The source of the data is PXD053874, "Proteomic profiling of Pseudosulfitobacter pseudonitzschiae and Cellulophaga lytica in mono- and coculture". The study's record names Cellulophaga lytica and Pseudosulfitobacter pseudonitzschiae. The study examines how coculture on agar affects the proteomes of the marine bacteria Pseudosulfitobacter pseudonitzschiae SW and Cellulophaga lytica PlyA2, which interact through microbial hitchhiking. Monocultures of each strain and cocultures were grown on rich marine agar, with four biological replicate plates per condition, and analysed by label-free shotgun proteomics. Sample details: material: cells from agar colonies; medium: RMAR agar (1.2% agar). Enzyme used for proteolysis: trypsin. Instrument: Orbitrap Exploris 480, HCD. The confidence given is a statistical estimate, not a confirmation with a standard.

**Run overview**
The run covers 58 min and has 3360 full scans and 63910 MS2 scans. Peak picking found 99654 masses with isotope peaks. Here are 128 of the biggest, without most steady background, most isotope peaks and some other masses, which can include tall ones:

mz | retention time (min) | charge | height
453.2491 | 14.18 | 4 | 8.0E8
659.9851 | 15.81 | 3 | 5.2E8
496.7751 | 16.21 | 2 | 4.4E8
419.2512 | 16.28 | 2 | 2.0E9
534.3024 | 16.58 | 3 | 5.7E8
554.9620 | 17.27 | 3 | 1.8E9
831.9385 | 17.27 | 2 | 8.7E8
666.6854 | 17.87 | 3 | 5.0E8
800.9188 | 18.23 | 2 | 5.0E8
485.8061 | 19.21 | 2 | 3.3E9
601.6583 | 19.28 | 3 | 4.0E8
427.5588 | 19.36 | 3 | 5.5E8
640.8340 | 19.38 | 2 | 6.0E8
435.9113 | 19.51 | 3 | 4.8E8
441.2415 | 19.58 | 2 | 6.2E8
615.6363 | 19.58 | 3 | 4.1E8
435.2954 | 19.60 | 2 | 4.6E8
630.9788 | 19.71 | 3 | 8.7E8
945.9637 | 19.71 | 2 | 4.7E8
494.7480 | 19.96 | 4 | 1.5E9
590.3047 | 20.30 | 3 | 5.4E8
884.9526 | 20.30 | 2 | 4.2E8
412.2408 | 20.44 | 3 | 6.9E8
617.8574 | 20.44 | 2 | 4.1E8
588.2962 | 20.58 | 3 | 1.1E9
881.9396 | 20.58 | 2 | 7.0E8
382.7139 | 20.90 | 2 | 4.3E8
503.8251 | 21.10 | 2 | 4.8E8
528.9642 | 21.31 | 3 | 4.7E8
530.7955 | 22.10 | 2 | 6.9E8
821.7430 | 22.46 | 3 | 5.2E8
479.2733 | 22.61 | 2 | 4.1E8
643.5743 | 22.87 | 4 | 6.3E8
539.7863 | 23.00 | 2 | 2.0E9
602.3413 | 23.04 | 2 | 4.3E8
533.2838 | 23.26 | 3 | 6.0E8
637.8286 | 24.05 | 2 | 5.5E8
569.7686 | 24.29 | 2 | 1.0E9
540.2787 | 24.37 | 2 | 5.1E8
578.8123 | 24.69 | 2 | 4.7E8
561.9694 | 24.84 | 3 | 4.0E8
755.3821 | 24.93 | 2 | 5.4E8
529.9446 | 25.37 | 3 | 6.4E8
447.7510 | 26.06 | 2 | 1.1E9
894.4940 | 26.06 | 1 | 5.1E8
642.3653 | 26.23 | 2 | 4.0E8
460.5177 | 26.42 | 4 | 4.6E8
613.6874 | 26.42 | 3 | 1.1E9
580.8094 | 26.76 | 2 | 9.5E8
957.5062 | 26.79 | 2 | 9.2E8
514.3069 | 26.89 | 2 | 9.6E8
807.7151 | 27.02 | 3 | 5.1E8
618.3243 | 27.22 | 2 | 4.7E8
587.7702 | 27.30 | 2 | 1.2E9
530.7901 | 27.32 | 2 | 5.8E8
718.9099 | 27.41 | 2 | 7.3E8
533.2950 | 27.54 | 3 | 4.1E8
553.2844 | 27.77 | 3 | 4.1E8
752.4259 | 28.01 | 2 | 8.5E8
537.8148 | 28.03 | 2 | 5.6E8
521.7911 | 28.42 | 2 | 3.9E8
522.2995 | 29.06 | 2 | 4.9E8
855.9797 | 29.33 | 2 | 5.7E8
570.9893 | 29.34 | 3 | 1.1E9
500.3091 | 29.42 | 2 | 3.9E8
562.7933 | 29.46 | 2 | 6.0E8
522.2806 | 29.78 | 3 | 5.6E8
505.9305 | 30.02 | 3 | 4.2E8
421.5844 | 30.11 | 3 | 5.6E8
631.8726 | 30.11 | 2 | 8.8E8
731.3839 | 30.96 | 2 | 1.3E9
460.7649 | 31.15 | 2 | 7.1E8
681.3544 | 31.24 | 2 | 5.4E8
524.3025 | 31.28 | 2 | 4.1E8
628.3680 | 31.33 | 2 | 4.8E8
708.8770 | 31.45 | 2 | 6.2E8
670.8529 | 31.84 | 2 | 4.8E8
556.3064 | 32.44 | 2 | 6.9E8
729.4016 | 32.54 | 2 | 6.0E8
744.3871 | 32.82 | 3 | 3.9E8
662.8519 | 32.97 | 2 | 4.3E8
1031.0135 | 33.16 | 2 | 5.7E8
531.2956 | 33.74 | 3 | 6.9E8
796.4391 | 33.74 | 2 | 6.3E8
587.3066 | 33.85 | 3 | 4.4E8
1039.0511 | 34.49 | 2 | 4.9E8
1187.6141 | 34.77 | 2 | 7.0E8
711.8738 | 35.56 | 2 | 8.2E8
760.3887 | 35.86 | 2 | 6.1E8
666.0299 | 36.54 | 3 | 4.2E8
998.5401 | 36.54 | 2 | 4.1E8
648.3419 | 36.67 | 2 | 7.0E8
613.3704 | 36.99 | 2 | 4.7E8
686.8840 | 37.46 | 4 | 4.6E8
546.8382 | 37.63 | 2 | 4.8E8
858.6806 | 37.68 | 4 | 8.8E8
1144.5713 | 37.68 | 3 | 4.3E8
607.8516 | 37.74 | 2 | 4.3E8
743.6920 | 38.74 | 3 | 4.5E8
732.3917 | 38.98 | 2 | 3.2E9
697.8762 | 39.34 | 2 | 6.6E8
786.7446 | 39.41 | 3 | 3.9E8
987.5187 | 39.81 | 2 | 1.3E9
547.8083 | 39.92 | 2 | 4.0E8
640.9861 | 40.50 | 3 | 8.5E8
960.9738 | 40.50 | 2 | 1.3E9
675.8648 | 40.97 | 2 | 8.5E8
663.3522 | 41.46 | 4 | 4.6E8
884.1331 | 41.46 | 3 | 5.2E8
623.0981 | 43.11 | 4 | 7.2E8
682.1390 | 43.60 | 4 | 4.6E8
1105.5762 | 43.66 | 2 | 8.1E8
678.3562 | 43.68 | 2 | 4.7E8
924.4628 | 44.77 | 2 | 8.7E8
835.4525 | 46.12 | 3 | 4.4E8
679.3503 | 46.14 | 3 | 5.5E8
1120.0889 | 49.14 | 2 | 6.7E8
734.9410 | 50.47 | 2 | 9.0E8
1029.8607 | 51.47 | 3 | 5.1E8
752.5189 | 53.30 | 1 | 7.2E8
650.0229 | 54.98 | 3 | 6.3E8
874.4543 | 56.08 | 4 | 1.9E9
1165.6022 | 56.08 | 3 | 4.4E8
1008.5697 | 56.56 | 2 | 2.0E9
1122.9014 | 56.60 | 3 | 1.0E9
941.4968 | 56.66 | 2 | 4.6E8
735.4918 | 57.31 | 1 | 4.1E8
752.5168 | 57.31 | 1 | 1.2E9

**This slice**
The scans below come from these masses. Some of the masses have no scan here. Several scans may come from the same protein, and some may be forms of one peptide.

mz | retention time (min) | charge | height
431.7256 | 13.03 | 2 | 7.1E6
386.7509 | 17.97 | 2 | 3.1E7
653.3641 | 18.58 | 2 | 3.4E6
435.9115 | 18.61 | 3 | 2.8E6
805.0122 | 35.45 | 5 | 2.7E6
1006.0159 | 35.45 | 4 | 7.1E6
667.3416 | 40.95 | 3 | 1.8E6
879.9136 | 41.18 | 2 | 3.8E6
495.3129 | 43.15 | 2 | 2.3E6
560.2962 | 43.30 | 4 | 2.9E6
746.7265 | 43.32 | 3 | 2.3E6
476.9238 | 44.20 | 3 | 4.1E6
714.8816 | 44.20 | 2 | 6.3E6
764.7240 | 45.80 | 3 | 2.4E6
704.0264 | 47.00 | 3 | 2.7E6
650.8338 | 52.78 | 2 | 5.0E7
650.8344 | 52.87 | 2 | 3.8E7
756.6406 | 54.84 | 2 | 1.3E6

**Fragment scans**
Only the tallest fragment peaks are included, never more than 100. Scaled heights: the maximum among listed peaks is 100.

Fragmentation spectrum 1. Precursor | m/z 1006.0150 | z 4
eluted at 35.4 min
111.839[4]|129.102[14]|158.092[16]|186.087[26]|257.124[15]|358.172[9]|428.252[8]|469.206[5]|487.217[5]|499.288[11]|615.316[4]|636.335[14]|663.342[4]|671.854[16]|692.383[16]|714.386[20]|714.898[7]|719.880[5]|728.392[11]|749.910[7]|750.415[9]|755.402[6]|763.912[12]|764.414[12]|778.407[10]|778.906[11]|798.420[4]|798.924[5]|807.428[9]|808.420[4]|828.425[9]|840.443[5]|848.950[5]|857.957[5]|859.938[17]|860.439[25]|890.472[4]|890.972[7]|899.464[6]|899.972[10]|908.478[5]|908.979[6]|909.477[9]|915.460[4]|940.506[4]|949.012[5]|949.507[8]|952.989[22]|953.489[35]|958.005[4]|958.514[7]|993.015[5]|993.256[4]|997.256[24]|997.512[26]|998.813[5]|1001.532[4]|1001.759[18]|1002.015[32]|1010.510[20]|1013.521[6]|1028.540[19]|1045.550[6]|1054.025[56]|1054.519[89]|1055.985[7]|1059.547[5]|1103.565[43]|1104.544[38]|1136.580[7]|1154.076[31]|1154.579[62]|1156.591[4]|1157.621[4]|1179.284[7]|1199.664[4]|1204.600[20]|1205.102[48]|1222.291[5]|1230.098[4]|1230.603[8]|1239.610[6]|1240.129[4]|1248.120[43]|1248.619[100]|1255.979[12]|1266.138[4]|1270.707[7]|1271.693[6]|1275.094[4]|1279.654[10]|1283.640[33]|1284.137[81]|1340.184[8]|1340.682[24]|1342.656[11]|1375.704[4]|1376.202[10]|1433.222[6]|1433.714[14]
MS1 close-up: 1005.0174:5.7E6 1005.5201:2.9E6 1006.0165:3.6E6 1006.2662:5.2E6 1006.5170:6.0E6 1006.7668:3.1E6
Peak identities:
158.09  a2
186.09  b2
257.12  b3
358.17  b4
428.25  int. LKDA
469.21  b5-H2O
487.22  b5
615.32  b6
636.34  b12++
663.34  b13-NH3++
671.85  b13++
692.38  y13++
714.39  b7
719.88  b14-NH3++
728.39  b14++
755.40  b15-NH3++
763.91  b15++
764.41  b15++ 13C
778.41  y15++
778.91  y15++ 13C
798.42  b16-H2O++
798.92  b16-NH3++
807.43  b16++
828.43  b8
848.95  b17-H2O++
857.96  b17++
859.94  y16++
860.44  y16++ 13C
899.46  b18-H2O++
899.97  b18-NH3++
908.48  b18++
908.98  b18++ 13C
909.48  y17++
915.46  b9
949.01  b19-H2O++
949.51  b19-NH3++
952.99  y18++
953.49  y18++ 13C
958.01  b19++
958.51  b19++ 13C
993.02  b20-NH3++
1001.53  b20++
1001.76  parent-NH3++++
1002.02  parent-NH3++++ 13C
1010.51  y19++
1013.52  y10
1028.54  b10
1054.03  y20++
1054.52  y20++ 13C
1103.57  y21++
1154.08  y22++
1154.58  y22++ 13C
1204.60  y23++
1205.10  y23++ 13C
1239.61  y24-NH3++
1248.12  y24++
1248.62  y24++ 13C
1283.64  y25++
1284.14  y25++ 13C
1340.18  y26++
1340.68  y26++ 13C
1375.70  y27++
1376.20  b27++
1433.22  y28++
1433.71  y28++ 13C
First choice: NAATEKVNSLKDALASTTVSDSVYGDLTRPGQPMSIGAR, 99%
From: Phenylalanine--tRNA ligase alpha subunit (pheS, F0RFN1)

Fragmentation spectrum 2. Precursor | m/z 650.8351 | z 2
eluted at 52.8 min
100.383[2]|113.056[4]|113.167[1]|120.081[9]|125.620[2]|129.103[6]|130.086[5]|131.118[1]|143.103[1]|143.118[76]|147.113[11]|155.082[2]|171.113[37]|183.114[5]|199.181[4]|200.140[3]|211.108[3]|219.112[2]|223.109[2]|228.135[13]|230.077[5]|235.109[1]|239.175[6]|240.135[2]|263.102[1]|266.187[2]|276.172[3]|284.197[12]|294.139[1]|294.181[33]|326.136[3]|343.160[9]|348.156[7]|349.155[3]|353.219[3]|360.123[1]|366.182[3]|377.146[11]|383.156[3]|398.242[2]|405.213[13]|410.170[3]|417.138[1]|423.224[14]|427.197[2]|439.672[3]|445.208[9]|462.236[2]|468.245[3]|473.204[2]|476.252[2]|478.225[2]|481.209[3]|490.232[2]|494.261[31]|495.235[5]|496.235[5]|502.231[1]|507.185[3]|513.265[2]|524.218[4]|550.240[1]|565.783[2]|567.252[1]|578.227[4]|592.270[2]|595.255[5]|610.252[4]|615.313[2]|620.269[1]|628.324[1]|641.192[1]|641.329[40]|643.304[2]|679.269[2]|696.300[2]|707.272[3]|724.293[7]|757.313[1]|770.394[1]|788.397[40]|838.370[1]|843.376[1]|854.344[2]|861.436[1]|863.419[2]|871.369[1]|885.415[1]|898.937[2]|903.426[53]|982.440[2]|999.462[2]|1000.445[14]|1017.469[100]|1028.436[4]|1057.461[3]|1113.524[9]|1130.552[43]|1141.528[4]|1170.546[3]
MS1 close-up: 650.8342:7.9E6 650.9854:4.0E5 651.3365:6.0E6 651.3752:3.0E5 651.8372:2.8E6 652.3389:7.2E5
Peak identities:
120.08  Imm-F
129.10  y1-H2O
130.09  y1-NH3
143.12  a2
147.11  y1
171.11  b2
200.14  int. LN-CO
219.11  int. FA
228.14  int. LN
230.08  int. ND
235.11  int. DF-CO
263.10  int. DF
266.19  b3-H2O
276.17  y2-H2O
284.20  b3
294.18  y2
343.16  int. LND
348.16  int. FAE
366.18  int. FFA
377.15  int. NDF
398.24  b4
405.21  y3-H2O
410.17  int. DFF
423.22  y3
476.25  y4-H2O
481.21  int. DFFA
490.23  int. LNDF
494.26  y4
496.24  b5-NH3
513.27  b5
524.22  int. NDFF
565.78  y9++
641.33  y5
643.30  b6-NH3
770.39  y6-H2O
788.40  y6
885.42  y7-H2O
903.43  y7
999.46  y8-H2O
1000.45  y8-NH3
1017.47  y8
1113.52  y9-NH3
1130.55  y9
First choice: GLLNDFFAEFK, 99%
From: Phenylalanine--tRNA ligase alpha subunit (pheS, F0RFN1)

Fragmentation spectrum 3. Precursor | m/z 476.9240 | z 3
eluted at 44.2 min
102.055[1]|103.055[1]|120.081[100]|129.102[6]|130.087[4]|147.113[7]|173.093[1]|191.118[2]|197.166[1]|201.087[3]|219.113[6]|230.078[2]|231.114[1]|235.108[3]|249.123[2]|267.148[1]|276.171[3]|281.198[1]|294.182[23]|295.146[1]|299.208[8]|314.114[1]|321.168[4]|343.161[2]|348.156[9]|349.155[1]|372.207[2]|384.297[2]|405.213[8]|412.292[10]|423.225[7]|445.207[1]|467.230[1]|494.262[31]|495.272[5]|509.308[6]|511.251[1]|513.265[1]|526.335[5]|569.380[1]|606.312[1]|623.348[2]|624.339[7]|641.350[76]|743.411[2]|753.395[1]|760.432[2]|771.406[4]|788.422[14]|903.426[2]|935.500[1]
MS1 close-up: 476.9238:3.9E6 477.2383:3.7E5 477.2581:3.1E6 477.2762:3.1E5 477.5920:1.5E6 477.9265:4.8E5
Against scan 2, the neutral mass is about 128.09 Da heavier. The peaks in common include scan 2's y1, y2, y3, y4 and y7. Shifted by that mass: that scan's b2 to 299.21 (b3 here), b3 to 412.29 (b4 here), b4 to 526.34 (b5 here).
Peak identities:
102.06  Imm-E
120.08  Imm-F
129.10  y1-H2O
130.09  y1-NH3
147.11  y1
173.09  int. AE-CO
191.12  int. FA-CO
201.09  int. AE
219.11  int. FA
230.08  int. ND
267.15  int. FF-CO
276.17  y2-H2O
281.20  b3-H2O
294.18  y2
295.15  int. FF
299.21  b3
321.17  y5++
343.16  int. LND
348.16  int. FAE
384.30  a4
405.21  y3-H2O
412.29  b4
423.23  y3
494.26  y4
509.31  b5-NH3
526.34  b5
623.35  b6-H2O
624.34  b6-NH3
771.41  b7-NH3
903.43  y7
935.50  b8
First choice: KGLLNDFFAEFK, 99%
From: Phenylalanine--tRNA ligase alpha subunit (pheS, F0RFN1)

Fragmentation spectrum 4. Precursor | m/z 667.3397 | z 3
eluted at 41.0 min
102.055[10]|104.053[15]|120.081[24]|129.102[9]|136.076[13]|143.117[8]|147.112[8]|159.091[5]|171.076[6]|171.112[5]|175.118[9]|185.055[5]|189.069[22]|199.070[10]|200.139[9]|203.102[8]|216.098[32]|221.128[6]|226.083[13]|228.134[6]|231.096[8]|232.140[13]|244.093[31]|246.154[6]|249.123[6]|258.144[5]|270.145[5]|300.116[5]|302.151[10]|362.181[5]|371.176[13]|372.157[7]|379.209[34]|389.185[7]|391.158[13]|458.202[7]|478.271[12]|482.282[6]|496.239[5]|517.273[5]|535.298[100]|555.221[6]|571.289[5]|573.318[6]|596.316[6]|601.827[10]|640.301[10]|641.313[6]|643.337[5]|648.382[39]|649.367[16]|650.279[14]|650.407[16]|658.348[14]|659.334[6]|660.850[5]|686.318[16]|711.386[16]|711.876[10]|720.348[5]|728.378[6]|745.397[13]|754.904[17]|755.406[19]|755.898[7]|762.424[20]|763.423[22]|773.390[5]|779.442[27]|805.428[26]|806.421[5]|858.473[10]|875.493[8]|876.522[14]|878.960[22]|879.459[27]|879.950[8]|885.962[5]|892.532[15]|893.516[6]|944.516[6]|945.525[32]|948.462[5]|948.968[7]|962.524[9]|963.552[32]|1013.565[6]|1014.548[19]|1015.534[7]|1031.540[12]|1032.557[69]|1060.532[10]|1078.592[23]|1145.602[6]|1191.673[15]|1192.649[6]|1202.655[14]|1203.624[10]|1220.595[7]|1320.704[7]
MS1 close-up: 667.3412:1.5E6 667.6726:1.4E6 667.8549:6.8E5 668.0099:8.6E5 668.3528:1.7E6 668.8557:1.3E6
Peak identities:
102.06  Imm-E
120.08  Imm-F
129.10  y1-H2O
147.11  y1
200.14  y3-NH3++
216.10  a2
226.08  b2-H2O
244.09  b2
391.16  b3
482.28  y8++
650.41  y5
660.85  y11++
711.39  y12++
754.90  y13++
755.41  y13++ 13C
762.42  y6-NH3
779.44  y6
805.43  y14++
875.49  y7-NH3
878.96  y15++
879.46  y15++ 13C
892.53  y7
963.55  y8
1078.59  y9
1191.67  y10
1320.70  y11
First choice: NEFTSTELDAIESFRIK, 99%
From: Phenylalanine--tRNA ligase alpha subunit (pheS, F0RFN1)

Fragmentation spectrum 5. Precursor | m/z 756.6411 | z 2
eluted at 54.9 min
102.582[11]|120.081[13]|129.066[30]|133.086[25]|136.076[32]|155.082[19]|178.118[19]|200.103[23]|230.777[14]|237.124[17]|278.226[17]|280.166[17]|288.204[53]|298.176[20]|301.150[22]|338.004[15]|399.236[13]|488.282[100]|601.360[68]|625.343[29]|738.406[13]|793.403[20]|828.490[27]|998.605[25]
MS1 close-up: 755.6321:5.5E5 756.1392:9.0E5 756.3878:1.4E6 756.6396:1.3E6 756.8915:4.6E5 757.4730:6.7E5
Peak identities: none made
First choice: unidentified

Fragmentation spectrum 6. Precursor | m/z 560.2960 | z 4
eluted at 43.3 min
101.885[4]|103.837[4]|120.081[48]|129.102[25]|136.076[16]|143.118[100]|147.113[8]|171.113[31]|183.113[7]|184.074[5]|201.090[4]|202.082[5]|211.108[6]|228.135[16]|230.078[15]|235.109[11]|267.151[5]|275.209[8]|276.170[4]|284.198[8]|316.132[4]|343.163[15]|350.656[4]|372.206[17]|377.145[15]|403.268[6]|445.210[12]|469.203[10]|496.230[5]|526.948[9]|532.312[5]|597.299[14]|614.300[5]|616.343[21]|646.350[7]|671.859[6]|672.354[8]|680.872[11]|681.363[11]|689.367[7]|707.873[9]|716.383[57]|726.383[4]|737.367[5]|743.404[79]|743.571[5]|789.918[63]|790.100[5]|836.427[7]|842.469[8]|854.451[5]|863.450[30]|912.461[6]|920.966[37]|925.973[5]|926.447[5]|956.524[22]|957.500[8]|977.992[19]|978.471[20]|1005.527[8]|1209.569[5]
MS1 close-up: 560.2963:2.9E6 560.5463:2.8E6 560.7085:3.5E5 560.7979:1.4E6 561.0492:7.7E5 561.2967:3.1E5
Relative to scan 2, the neutral mass is about 937.50 Da heavier. Recurring here: scan 2's b2, b3 and y1.
Peak identities:
120.08  Imm-F
129.10  y1-H2O
143.12  a2
147.11  y1
171.11  b2
202.08  int. ND-CO
228.14  int. LN
230.08  int. ND
275.21  y2
276.17  int. FK
284.20  b3
343.16  int. LND
372.21  y6++
377.15  int. NDF
403.27  y3
469.20  int. PNEQ
526.95  y13+++
532.31  y4
597.30  int. PNEQK
616.34  y10++
646.35  y5
671.86  y11-H2O++
672.35  y11-NH3++
680.87  y11++
707.87  y12-NH3++
716.38  y12++
726.38  y6-NH3
743.40  y6
789.92  y13++
842.47  y7
854.45  y14-H2O++
863.45  y14++
912.46  y15-NH3++
920.97  y15++
956.52  y8
977.99  y16++
First choice: GLLNDFFAEFKNVPNEQKK, 99%
From: Phenylalanine--tRNA ligase alpha subunit (pheS, F0RFN1)

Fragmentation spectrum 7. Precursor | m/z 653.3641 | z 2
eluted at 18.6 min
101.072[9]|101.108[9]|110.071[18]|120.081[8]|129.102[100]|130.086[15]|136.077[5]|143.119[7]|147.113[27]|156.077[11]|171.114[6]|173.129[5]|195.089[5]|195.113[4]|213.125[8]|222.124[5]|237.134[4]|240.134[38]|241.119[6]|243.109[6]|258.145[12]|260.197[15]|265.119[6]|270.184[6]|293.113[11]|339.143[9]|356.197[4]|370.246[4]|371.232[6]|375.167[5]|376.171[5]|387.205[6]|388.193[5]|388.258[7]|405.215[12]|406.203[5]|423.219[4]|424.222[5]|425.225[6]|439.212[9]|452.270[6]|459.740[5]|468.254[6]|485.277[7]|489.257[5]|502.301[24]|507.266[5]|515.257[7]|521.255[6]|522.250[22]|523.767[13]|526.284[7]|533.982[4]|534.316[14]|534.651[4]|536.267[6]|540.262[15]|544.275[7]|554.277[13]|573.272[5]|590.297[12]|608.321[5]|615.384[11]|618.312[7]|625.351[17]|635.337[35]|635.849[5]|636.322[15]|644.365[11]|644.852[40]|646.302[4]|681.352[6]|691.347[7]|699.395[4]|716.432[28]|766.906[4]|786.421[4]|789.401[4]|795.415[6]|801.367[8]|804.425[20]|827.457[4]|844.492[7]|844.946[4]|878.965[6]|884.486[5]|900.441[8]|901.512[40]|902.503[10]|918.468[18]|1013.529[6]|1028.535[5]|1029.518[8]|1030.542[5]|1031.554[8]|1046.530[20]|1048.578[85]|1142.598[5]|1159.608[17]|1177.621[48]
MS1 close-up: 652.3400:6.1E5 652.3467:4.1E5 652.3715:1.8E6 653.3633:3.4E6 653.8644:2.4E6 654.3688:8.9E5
Peak identities:
101.07  Imm-Q
101.11  a1
120.08  Imm-F
129.10  y1-H2O
130.09  y1-NH3
147.11  y1
240.13  b2-H2O
241.12  b2-NH3
243.11  int. NQ
258.15  b2
260.20  y2
356.20  int. INQ
370.25  y3-H2O
371.23  y3-NH3
387.21  b3-H2O
388.19  b3-NH3
388.26  y3
405.22  b3
459.74  b8++
485.28  y4-NH3
502.30  y4
515.26  b9-NH3++
523.77  b9++
573.27  b5-NH3
590.30  b5
615.38  y5
644.37  parent-H2O++
644.85  parent-NH3++
691.35  b6
699.40  y6-NH3
716.43  y6
786.42  b7-H2O
804.43  b7
827.46  y7-NH3
844.49  y7
884.49  y8-NH3
901.51  y8
918.47  b8
1031.55  y9-NH3
1046.53  b9
1048.58  y9
1142.60  b10-NH3
1159.61  b10
1177.62  y10
First choice: KEFGQTINQLK, 99%
From: Phenylalanine--tRNA ligase alpha subunit (pheS, F0RFN1)

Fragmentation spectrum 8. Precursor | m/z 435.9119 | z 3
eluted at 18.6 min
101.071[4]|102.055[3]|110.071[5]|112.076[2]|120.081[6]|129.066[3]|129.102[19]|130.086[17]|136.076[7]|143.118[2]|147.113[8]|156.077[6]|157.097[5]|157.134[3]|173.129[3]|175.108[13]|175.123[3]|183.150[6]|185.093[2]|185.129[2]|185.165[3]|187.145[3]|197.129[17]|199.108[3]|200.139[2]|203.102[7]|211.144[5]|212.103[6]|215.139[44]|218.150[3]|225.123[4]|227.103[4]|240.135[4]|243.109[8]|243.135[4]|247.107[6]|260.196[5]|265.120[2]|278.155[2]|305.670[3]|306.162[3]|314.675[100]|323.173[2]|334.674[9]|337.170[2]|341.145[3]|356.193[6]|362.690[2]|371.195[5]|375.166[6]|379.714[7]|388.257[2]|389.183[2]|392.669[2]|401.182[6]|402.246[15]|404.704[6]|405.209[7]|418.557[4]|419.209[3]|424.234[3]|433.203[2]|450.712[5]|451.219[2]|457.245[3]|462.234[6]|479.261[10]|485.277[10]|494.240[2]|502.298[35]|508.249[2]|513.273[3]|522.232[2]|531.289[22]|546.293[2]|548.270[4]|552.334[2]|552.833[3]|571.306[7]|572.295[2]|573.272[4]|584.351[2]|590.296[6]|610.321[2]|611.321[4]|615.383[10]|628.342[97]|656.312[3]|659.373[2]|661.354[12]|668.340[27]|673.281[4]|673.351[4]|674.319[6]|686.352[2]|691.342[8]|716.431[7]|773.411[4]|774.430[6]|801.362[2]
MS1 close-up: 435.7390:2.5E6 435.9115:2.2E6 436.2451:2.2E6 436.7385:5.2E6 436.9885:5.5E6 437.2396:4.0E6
The same neutral mass as scan 7, in a different charge state and at about the same time. The peaks in common include scan 7's b5, b6, y1, y2, y3, y4, y5 and y6.
Peak identities:
101.07  Imm-Q
102.06  Imm-E
120.08  Imm-F
129.10  y1-H2O
130.09  y1-NH3
147.11  y1
240.14  b2-H2O
260.20  y2
337.17  b6-H2O++
388.26  y3
405.21  b3
451.22  b8-NH3++
462.23  b4
485.28  y4-NH3
502.30  y4
571.31  b10-H2O++
573.27  b5-NH3
590.30  b5
615.38  y5
674.32  b6-NH3
691.34  b6
716.43  y6
First choice: KEFGQTINQLK, 99%
From: Phenylalanine--tRNA ligase alpha subunit (pheS, F0RFN1)

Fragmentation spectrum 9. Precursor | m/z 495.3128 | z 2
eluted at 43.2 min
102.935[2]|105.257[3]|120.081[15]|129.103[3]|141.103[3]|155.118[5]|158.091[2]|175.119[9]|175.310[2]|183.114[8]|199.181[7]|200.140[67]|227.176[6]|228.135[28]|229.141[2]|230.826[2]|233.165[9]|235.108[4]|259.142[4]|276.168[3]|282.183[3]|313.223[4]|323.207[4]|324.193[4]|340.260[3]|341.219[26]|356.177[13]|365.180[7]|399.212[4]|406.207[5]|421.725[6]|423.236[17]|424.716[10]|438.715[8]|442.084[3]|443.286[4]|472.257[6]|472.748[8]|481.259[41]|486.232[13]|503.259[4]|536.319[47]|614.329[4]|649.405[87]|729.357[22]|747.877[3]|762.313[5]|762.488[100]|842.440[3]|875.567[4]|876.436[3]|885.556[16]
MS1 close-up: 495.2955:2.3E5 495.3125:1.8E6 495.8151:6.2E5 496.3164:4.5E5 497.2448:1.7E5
Peak identities:
120.08  Imm-F
158.09  y1-NH3
175.12  y1
199.18  int. LL-CO
200.14  a2
227.18  int. LL
228.14  b2
259.14  y2-NH3
276.17  y2
313.22  a3
323.21  b3-H2O
324.19  b3-NH3
340.26  int. LLL
341.22  b3
406.21  y3-NH3
423.24  y3
536.32  y4
649.41  y5
762.49  y6
875.57  y7
First choice: NLLLIFTR, 99%
From: Glycosyltransferase (Celly_0805, F0RCG0)

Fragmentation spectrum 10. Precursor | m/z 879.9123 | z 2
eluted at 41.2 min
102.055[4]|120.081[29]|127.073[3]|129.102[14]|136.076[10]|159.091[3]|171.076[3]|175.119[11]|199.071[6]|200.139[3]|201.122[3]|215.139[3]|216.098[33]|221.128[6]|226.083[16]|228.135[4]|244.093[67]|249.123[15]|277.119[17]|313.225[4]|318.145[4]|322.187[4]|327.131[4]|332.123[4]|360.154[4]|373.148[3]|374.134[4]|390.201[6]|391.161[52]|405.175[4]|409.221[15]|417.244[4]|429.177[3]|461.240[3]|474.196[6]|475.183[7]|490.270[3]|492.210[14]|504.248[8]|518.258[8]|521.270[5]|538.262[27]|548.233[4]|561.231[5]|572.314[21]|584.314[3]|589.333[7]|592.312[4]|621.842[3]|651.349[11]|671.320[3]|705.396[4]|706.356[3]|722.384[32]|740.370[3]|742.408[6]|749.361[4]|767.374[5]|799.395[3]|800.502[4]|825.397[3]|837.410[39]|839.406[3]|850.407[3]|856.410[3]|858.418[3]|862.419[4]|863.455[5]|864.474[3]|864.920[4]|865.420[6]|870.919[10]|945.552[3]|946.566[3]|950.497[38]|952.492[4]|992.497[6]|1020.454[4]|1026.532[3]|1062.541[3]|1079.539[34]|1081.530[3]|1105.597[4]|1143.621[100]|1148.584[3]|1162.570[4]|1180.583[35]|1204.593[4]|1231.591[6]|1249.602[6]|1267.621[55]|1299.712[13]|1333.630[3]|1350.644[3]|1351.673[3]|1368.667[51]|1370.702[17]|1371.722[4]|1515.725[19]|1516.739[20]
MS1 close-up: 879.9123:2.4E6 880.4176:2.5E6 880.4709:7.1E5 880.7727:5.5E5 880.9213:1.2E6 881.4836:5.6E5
Compared with scan 4, this peptide measures about 241.19 Da lighter. The peaks in common include scan 4's b2 and b3. Shifted by that mass: that scan's y5 to 409.22 (y3 here), y6 to 538.26 (y4 here), y7 to 651.35 (y5 here), y9 to 837.41 (y7 here), y10 to 950.50 (y8 here).
Peak identities:
102.06  Imm-E
120.08  Imm-F
175.12  y1
216.10  a2
221.13  int. FT-CO
226.08  b2-H2O
244.09  b2
249.12  int. FT
277.12  int. EF
322.19  y2
373.15  b3-H2O
374.13  b3-NH3
391.16  b3
409.22  y3
474.20  b4-H2O
475.18  b4-NH3
492.21  b4
538.26  y4
561.23  b5-H2O
651.35  y5
722.38  y6
749.36  y13-H2O++
837.41  y7
950.50  y8
1079.54  y9
1162.57  y10-H2O
1180.58  y10
1249.60  y11-H2O
1267.62  y11
1350.64  y12-H2O
1368.67  y12
1515.73  y13
1516.74  y13 13C
First choice: NEFTSTELDAIESFR, 99%
From: Phenylalanine--tRNA ligase alpha subunit (pheS, F0RFN1)

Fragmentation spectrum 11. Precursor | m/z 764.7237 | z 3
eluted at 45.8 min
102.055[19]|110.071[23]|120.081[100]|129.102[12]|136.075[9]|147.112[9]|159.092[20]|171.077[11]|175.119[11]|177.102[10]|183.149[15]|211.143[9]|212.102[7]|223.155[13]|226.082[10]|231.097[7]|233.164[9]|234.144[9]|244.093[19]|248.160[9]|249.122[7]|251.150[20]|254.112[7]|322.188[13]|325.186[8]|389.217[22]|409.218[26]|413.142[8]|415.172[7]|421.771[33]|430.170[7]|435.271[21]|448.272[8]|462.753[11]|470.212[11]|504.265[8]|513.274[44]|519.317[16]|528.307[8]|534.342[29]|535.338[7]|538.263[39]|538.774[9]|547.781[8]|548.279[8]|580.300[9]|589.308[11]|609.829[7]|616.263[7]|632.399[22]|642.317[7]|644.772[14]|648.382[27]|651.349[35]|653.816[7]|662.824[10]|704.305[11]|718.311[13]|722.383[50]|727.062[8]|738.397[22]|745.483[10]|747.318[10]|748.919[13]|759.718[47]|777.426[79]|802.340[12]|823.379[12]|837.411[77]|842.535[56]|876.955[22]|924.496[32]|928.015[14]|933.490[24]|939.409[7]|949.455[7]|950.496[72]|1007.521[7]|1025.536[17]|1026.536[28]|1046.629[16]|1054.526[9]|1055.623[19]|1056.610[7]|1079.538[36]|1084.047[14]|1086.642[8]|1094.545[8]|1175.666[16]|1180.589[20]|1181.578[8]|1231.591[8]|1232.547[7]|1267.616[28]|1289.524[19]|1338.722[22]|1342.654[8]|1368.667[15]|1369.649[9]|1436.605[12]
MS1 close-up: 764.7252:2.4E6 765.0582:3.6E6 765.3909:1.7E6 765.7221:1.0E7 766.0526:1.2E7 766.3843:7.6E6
Compared with scan 10, this peptide measures about 533.34 Da heavier. Recurring here: scan 10's y5, y6, y7, y8, y9, y10, y11 and y12. Moved by the same mass: scan 10's b2 to 777.43 (b7 here), b3 to 924.50 (b8 here), b4 to 1025.54 (b9 here).
Peak identities:
102.06  Imm-E
110.07  Imm-H
120.08  Imm-F
175.12  y1
223.16  a2
231.10  int. TE
249.12  int. FT
251.15  b2
322.19  b3
389.22  b7++
409.22  y3
435.27  b4
462.75  b8++
504.27  b9-H2O++
513.27  b9++
534.34  b5
538.26  y4
547.78  b10-H2O++
548.28  b10-NH3++
648.38  b6
651.35  y5
662.82  b12-H2O++
722.38  y6
777.43  b7
837.41  y7
924.50  b8
950.50  y8
1007.52  b9-H2O
1025.54  b9
1079.54  y9
1180.59  y10
1267.62  y11
1342.65  b12
1368.67  y12
First choice: HIALVNEFTSTELDAIESFR, 99%
From: Phenylalanine--tRNA ligase alpha subunit (pheS, F0RFN1)
Apparently also in the isolation window: QDWINYHYEGFPLIASLTK/3 at m/z 765.72, with y1 147.11, b2 244.09, y2 248.16, b3 430.17, y5 519.32, y6 632.40, y7 745.48, y8 842.54, y10 1046.63, y11 1175.67

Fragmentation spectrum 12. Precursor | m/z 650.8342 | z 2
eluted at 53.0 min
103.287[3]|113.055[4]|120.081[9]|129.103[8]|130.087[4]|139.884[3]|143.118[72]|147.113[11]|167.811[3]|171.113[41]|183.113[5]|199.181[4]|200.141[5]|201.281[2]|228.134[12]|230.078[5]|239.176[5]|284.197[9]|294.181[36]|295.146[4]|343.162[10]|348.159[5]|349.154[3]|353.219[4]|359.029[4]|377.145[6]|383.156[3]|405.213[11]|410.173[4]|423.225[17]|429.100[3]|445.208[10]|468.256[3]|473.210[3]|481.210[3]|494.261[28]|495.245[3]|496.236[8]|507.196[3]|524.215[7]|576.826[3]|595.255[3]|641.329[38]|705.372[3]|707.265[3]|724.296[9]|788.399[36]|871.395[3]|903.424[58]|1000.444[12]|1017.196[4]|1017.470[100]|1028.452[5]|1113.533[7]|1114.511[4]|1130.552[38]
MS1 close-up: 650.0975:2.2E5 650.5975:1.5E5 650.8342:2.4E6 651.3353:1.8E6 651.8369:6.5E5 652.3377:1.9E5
The same precursor as scan 2 and at about the same time. Shared peaks include scan 2's y2, y3, y4, y5, y6, y7, y8 and y9.
Peak identities:
120.08  Imm-F
129.10  y1-H2O
130.09  y1-NH3
143.12  a2
147.11  y1
171.11  b2
200.14  int. LN-CO
228.13  int. LN
230.08  int. ND
284.20  b3
294.18  y2
295.15  int. FF
343.16  int. LND
377.15  int. NDF
405.21  y3-H2O
410.17  int. DFF
423.23  y3
481.21  int. DFFA
494.26  y4
496.24  b5-NH3
524.22  int. NDFF
641.33  y5
788.40  y6
903.42  y7
1000.44  y8-NH3
1017.47  y8
1113.53  y9-NH3
1130.55  y9
First choice: GLLNDFFAEFK, 99%
From: Phenylalanine--tRNA ligase alpha subunit (pheS, F0RFN1)

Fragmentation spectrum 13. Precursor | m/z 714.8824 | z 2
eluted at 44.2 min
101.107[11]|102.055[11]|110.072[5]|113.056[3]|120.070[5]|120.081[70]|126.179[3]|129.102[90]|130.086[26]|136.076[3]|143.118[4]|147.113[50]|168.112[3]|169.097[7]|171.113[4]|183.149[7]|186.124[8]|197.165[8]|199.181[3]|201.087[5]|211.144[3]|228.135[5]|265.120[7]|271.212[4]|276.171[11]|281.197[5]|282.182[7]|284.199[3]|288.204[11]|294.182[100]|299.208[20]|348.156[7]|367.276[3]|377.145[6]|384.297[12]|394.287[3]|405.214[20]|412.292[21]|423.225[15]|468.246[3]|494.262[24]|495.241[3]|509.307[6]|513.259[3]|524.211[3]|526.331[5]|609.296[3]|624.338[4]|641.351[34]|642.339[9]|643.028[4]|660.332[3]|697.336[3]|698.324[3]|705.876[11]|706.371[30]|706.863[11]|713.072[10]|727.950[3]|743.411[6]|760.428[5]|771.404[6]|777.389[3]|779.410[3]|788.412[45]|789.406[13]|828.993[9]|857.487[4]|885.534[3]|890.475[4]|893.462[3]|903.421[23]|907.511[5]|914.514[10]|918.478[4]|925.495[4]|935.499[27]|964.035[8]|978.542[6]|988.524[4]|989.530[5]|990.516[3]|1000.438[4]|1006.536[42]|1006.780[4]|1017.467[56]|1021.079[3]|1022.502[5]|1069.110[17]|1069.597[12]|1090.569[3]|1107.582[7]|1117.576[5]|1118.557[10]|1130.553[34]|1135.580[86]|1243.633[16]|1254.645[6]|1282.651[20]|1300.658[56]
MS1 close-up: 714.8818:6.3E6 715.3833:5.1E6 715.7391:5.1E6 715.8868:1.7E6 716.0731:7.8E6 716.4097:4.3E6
The same neutral mass as scan 3, in a different charge state and at about the same time. Recurring here: that scan's b4, b5, b8, y1, y2, y3, y4 and y7.
Peak identities:
101.11  a1
102.06  Imm-E
120.08  Imm-F
129.10  y1-H2O
130.09  y1-NH3
143.12  int. GL-CO
147.11  y1
168.11  b2-H2O
169.10  b2-NH3
171.11  int. GL
186.12  b2
201.09  int. AE
228.14  int. LN
271.21  a3
276.17  y2-H2O
281.20  b3-H2O
282.18  b3-NH3
284.20  int. GLL
294.18  y2
299.21  b3
348.16  int. FAE
377.15  int. NDF
384.30  a4
405.21  y3-H2O
412.29  b4
423.23  y3
494.26  y4
509.31  b5-NH3
524.21  int. NDFF
526.33  b5
624.34  b6-NH3
705.88  parent-H2O++
706.37  parent-NH3++
771.40  b7-NH3
903.42  y7
907.51  a8
918.48  b8-NH3
935.50  b8
978.54  a9
988.52  b9-H2O
1000.44  y8-NH3
1006.54  b9
1017.47  y8
1107.58  a10
1117.58  b10-H2O
1118.56  b10-NH3
1130.55  y9
1135.58  b10
1243.63  y10
1254.65  a11
1282.65  b11
1300.66  y11
First choice: KGLLNDFFAEFK, 99%
From: Phenylalanine--tRNA ligase alpha subunit (pheS, F0RFN1)

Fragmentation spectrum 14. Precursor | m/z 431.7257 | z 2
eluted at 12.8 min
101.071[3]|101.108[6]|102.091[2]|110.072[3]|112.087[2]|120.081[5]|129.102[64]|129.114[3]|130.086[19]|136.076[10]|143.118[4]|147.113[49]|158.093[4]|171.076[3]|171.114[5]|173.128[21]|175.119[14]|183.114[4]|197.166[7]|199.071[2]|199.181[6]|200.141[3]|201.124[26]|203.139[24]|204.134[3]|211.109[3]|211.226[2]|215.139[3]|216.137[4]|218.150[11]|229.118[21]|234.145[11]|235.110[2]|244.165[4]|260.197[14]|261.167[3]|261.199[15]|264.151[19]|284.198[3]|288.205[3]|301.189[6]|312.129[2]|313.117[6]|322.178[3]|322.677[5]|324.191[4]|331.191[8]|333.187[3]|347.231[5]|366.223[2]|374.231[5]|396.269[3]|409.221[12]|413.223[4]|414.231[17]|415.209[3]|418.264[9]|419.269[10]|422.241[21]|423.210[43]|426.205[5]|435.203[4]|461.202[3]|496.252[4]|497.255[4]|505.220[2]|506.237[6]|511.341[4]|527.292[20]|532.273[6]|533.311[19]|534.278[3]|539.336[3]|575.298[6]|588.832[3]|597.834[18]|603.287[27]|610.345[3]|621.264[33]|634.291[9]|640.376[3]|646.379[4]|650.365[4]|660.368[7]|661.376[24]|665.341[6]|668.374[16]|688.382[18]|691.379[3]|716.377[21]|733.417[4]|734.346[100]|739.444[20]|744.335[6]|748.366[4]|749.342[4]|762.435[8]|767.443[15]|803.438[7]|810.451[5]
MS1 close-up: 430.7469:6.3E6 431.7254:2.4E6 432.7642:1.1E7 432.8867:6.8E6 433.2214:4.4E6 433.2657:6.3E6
Peak identities: none made
First choice: unknown
Seems to contain ions of: VEVRPSVPPSAR/3 at m/z 431.91, with y1 175.12, b2 229.12, y3 333.19, y5 527.29, b6 668.37, b7 767.44, y8 810.45

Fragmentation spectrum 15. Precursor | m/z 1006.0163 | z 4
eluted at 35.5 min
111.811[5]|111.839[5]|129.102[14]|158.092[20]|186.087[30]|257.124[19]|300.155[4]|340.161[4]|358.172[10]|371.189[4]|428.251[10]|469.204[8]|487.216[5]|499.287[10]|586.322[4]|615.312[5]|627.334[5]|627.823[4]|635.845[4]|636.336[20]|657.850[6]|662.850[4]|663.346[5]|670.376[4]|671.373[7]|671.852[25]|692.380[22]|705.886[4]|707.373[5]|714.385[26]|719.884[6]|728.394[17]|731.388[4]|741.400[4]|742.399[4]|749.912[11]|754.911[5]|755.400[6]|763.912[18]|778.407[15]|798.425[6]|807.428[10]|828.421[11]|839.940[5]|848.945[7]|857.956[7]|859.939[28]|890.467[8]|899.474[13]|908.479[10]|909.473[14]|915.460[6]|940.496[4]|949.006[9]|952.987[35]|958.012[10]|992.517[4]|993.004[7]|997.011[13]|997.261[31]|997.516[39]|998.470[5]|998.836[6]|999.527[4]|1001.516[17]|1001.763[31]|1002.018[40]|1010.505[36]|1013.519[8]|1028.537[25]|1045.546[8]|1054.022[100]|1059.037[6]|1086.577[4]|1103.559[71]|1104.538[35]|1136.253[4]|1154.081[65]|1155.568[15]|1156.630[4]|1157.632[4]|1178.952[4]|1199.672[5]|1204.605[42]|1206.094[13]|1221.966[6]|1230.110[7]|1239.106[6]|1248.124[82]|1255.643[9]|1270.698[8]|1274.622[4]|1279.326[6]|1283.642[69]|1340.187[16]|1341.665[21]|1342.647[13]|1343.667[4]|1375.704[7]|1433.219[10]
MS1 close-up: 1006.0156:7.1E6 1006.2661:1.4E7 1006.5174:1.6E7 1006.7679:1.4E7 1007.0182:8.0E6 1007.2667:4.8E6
The same precursor as scan 1 and at about the same time. Shared peaks include scan 1's y21++, y22++, y23++, y24++, y25++, y26++, y27++ and y28++.
Peak identities:
158.09  a2
186.09  b2
257.12  b3
300.16  int. DAL
340.16  b4-H2O
358.17  b4
428.25  int. LKDA
469.20  b5-H2O
487.22  b5
615.31  b6
627.33  b12-H2O++
627.82  b12-NH3++
635.85  y12++
636.34  b12++
662.85  b13-H2O++
663.35  b13-NH3++
671.85  b13++
692.38  y13++
714.39  b7
719.88  b14-NH3++
728.39  b14++
731.39  y7
754.91  b15-H2O++
755.40  b15-NH3++
763.91  b15++
778.41  y15++
798.43  b16-H2O++
807.43  b16++
828.42  b8
848.95  b17-H2O++
857.96  b17++
859.94  y16++
899.47  b18-H2O++
908.48  b18++
909.47  y17++
915.46  b9
949.01  b19-H2O++
952.99  y18++
958.01  b19++
992.52  b20-H2O++
993.00  b20-NH3++
1001.52  b20++
1001.76  parent-NH3++++
1002.02  parent-NH3++++ 13C
1010.51  y19++
1013.52  y10
1028.54  b10
1054.02  y20++
1059.04  b21++
1103.56  y21++
1136.25  y33+++
1154.08  y22++
1156.63  b11
1157.63  b11 13C
1178.95  y34+++
1204.61  y23++
1221.97  y35+++
1239.11  y24-H2O++
1248.12  y24++
1255.64  y36+++
1274.62  y25-H2O++
1279.33  y37+++
1283.64  y25++
1340.19  y26++
1375.70  y27++
1433.22  y28++
First choice: NAATEKVNSLKDALASTTVSDSVYGDLTRPGQPMSIGAR, 99%
From: Phenylalanine--tRNA ligase alpha subunit (pheS, F0RFN1)

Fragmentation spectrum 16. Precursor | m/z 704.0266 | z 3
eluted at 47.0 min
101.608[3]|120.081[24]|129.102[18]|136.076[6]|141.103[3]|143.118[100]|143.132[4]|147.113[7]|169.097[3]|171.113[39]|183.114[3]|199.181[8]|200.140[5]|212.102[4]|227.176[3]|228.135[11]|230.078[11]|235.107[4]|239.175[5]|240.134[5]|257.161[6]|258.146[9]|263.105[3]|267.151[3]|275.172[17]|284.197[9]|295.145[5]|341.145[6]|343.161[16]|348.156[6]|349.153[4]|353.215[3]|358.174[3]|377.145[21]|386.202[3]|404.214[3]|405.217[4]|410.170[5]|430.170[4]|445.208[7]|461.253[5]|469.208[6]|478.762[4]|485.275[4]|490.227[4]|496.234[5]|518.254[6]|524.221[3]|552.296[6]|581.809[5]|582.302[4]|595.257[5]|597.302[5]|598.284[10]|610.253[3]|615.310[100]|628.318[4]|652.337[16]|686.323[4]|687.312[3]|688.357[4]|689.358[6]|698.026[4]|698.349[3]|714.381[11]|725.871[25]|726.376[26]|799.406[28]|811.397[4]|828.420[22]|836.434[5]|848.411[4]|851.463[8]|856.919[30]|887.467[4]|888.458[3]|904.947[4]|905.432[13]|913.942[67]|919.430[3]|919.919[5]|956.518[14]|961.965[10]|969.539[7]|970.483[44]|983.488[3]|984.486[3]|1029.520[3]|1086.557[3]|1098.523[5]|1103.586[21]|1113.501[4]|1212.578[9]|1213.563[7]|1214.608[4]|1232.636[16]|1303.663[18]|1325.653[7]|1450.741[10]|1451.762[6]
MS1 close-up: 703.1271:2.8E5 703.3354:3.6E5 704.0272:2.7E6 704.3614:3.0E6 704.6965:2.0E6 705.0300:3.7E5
Relative to scan 6, the neutral mass is about 128.10 Da lighter. Shared peaks include that scan's b2, b3 and y1. Moved by the same mass: that scan's y3 to 275.17 (y2 here), y4 to 404.21 (y3 here), y5 to 518.25 (y4 here), y6 to 615.31 (y5 here), y7 to 714.38 (y6 here).
Peak identities:
120.08  Imm-F
129.10  y1-H2O
143.12  a2
147.11  y1
171.11  b2
199.18  int. LL-CO
200.14  int. LN-CO
212.10  int. PN
227.18  int. LL
228.14  int. LN
230.08  int. ND
235.11  int. DF-CO
257.16  y2-H2O
258.15  y2-NH3
263.11  int. DF
267.15  int. FF-CO
275.17  y2
284.20  b3
295.15  int. FF
341.15  int. PNE
343.16  int. LND
348.16  int. FAE
377.15  int. NDF
386.20  y3-H2O
404.21  y3
410.17  int. DFF
469.21  int. PNEQ
478.76  y8++
490.23  int. LNDF
518.25  y4
552.30  y9++
597.30  y5-H2O
598.28  y5-NH3
615.31  y5
652.34  y11++
698.03  parent-H2O+++
698.35  parent-NH3+++
714.38  y6
725.87  y12++
726.38  y12++ 13C
799.41  y13++
811.40  y7-NH3
828.42  y7
848.41  y14-NH3++
856.92  y14++
905.43  y15-NH3++
913.94  y15++
956.52  y8
961.97  y16-NH3++
970.48  y16++
1086.56  y9-NH3
1103.59  y9
1214.61  y10-H2O
1232.64  y10
1303.66  y11
1450.74  y12
First choice: GLLNDFFAEFKNVPNEQK, 99%
From: Phenylalanine--tRNA ligase alpha subunit (pheS, F0RFN1)

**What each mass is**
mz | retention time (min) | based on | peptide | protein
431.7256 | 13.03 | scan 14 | no label | -
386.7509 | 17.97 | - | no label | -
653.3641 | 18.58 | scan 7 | KEFGQTINQLK | pheS
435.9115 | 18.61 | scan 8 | KEFGQTINQLK | pheS
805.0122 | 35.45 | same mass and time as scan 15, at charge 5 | NAATEKVNSLKDALASTTVSDSVYGDLTRPGQPMSIGAR | pheS
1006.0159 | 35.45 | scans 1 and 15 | NAATEKVNSLKDALASTTVSDSVYGDLTRPGQPMSIGAR | pheS
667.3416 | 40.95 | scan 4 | NEFTSTELDAIESFRIK | pheS
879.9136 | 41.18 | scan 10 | NEFTSTELDAIESFR | pheS
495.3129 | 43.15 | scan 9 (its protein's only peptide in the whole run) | NLLLIFTR | Glycosyltransferase (F0RCG0) (rests on one peptide)
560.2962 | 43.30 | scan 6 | GLLNDFFAEFKNVPNEQKK | pheS
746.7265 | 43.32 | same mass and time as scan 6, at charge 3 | GLLNDFFAEFKNVPNEQKK | pheS
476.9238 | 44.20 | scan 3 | KGLLNDFFAEFK | pheS
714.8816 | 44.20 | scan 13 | KGLLNDFFAEFK | pheS
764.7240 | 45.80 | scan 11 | HIALVNEFTSTELDAIESFR | pheS
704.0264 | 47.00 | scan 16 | GLLNDFFAEFKNVPNEQK | pheS
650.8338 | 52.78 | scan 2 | GLLNDFFAEFK | pheS
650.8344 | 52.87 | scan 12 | GLLNDFFAEFK | pheS
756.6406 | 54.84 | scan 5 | no label | -

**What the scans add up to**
- Scans 1, 2, 3, 4, 6, 7, 8, 10, 11, 12, 13, 15 and 16: 9 peptides of Phenylalanine--tRNA ligase alpha subunit (pheS, F0RFN1). These scans cover residues 17-38 and 43-111 of its 348 residues.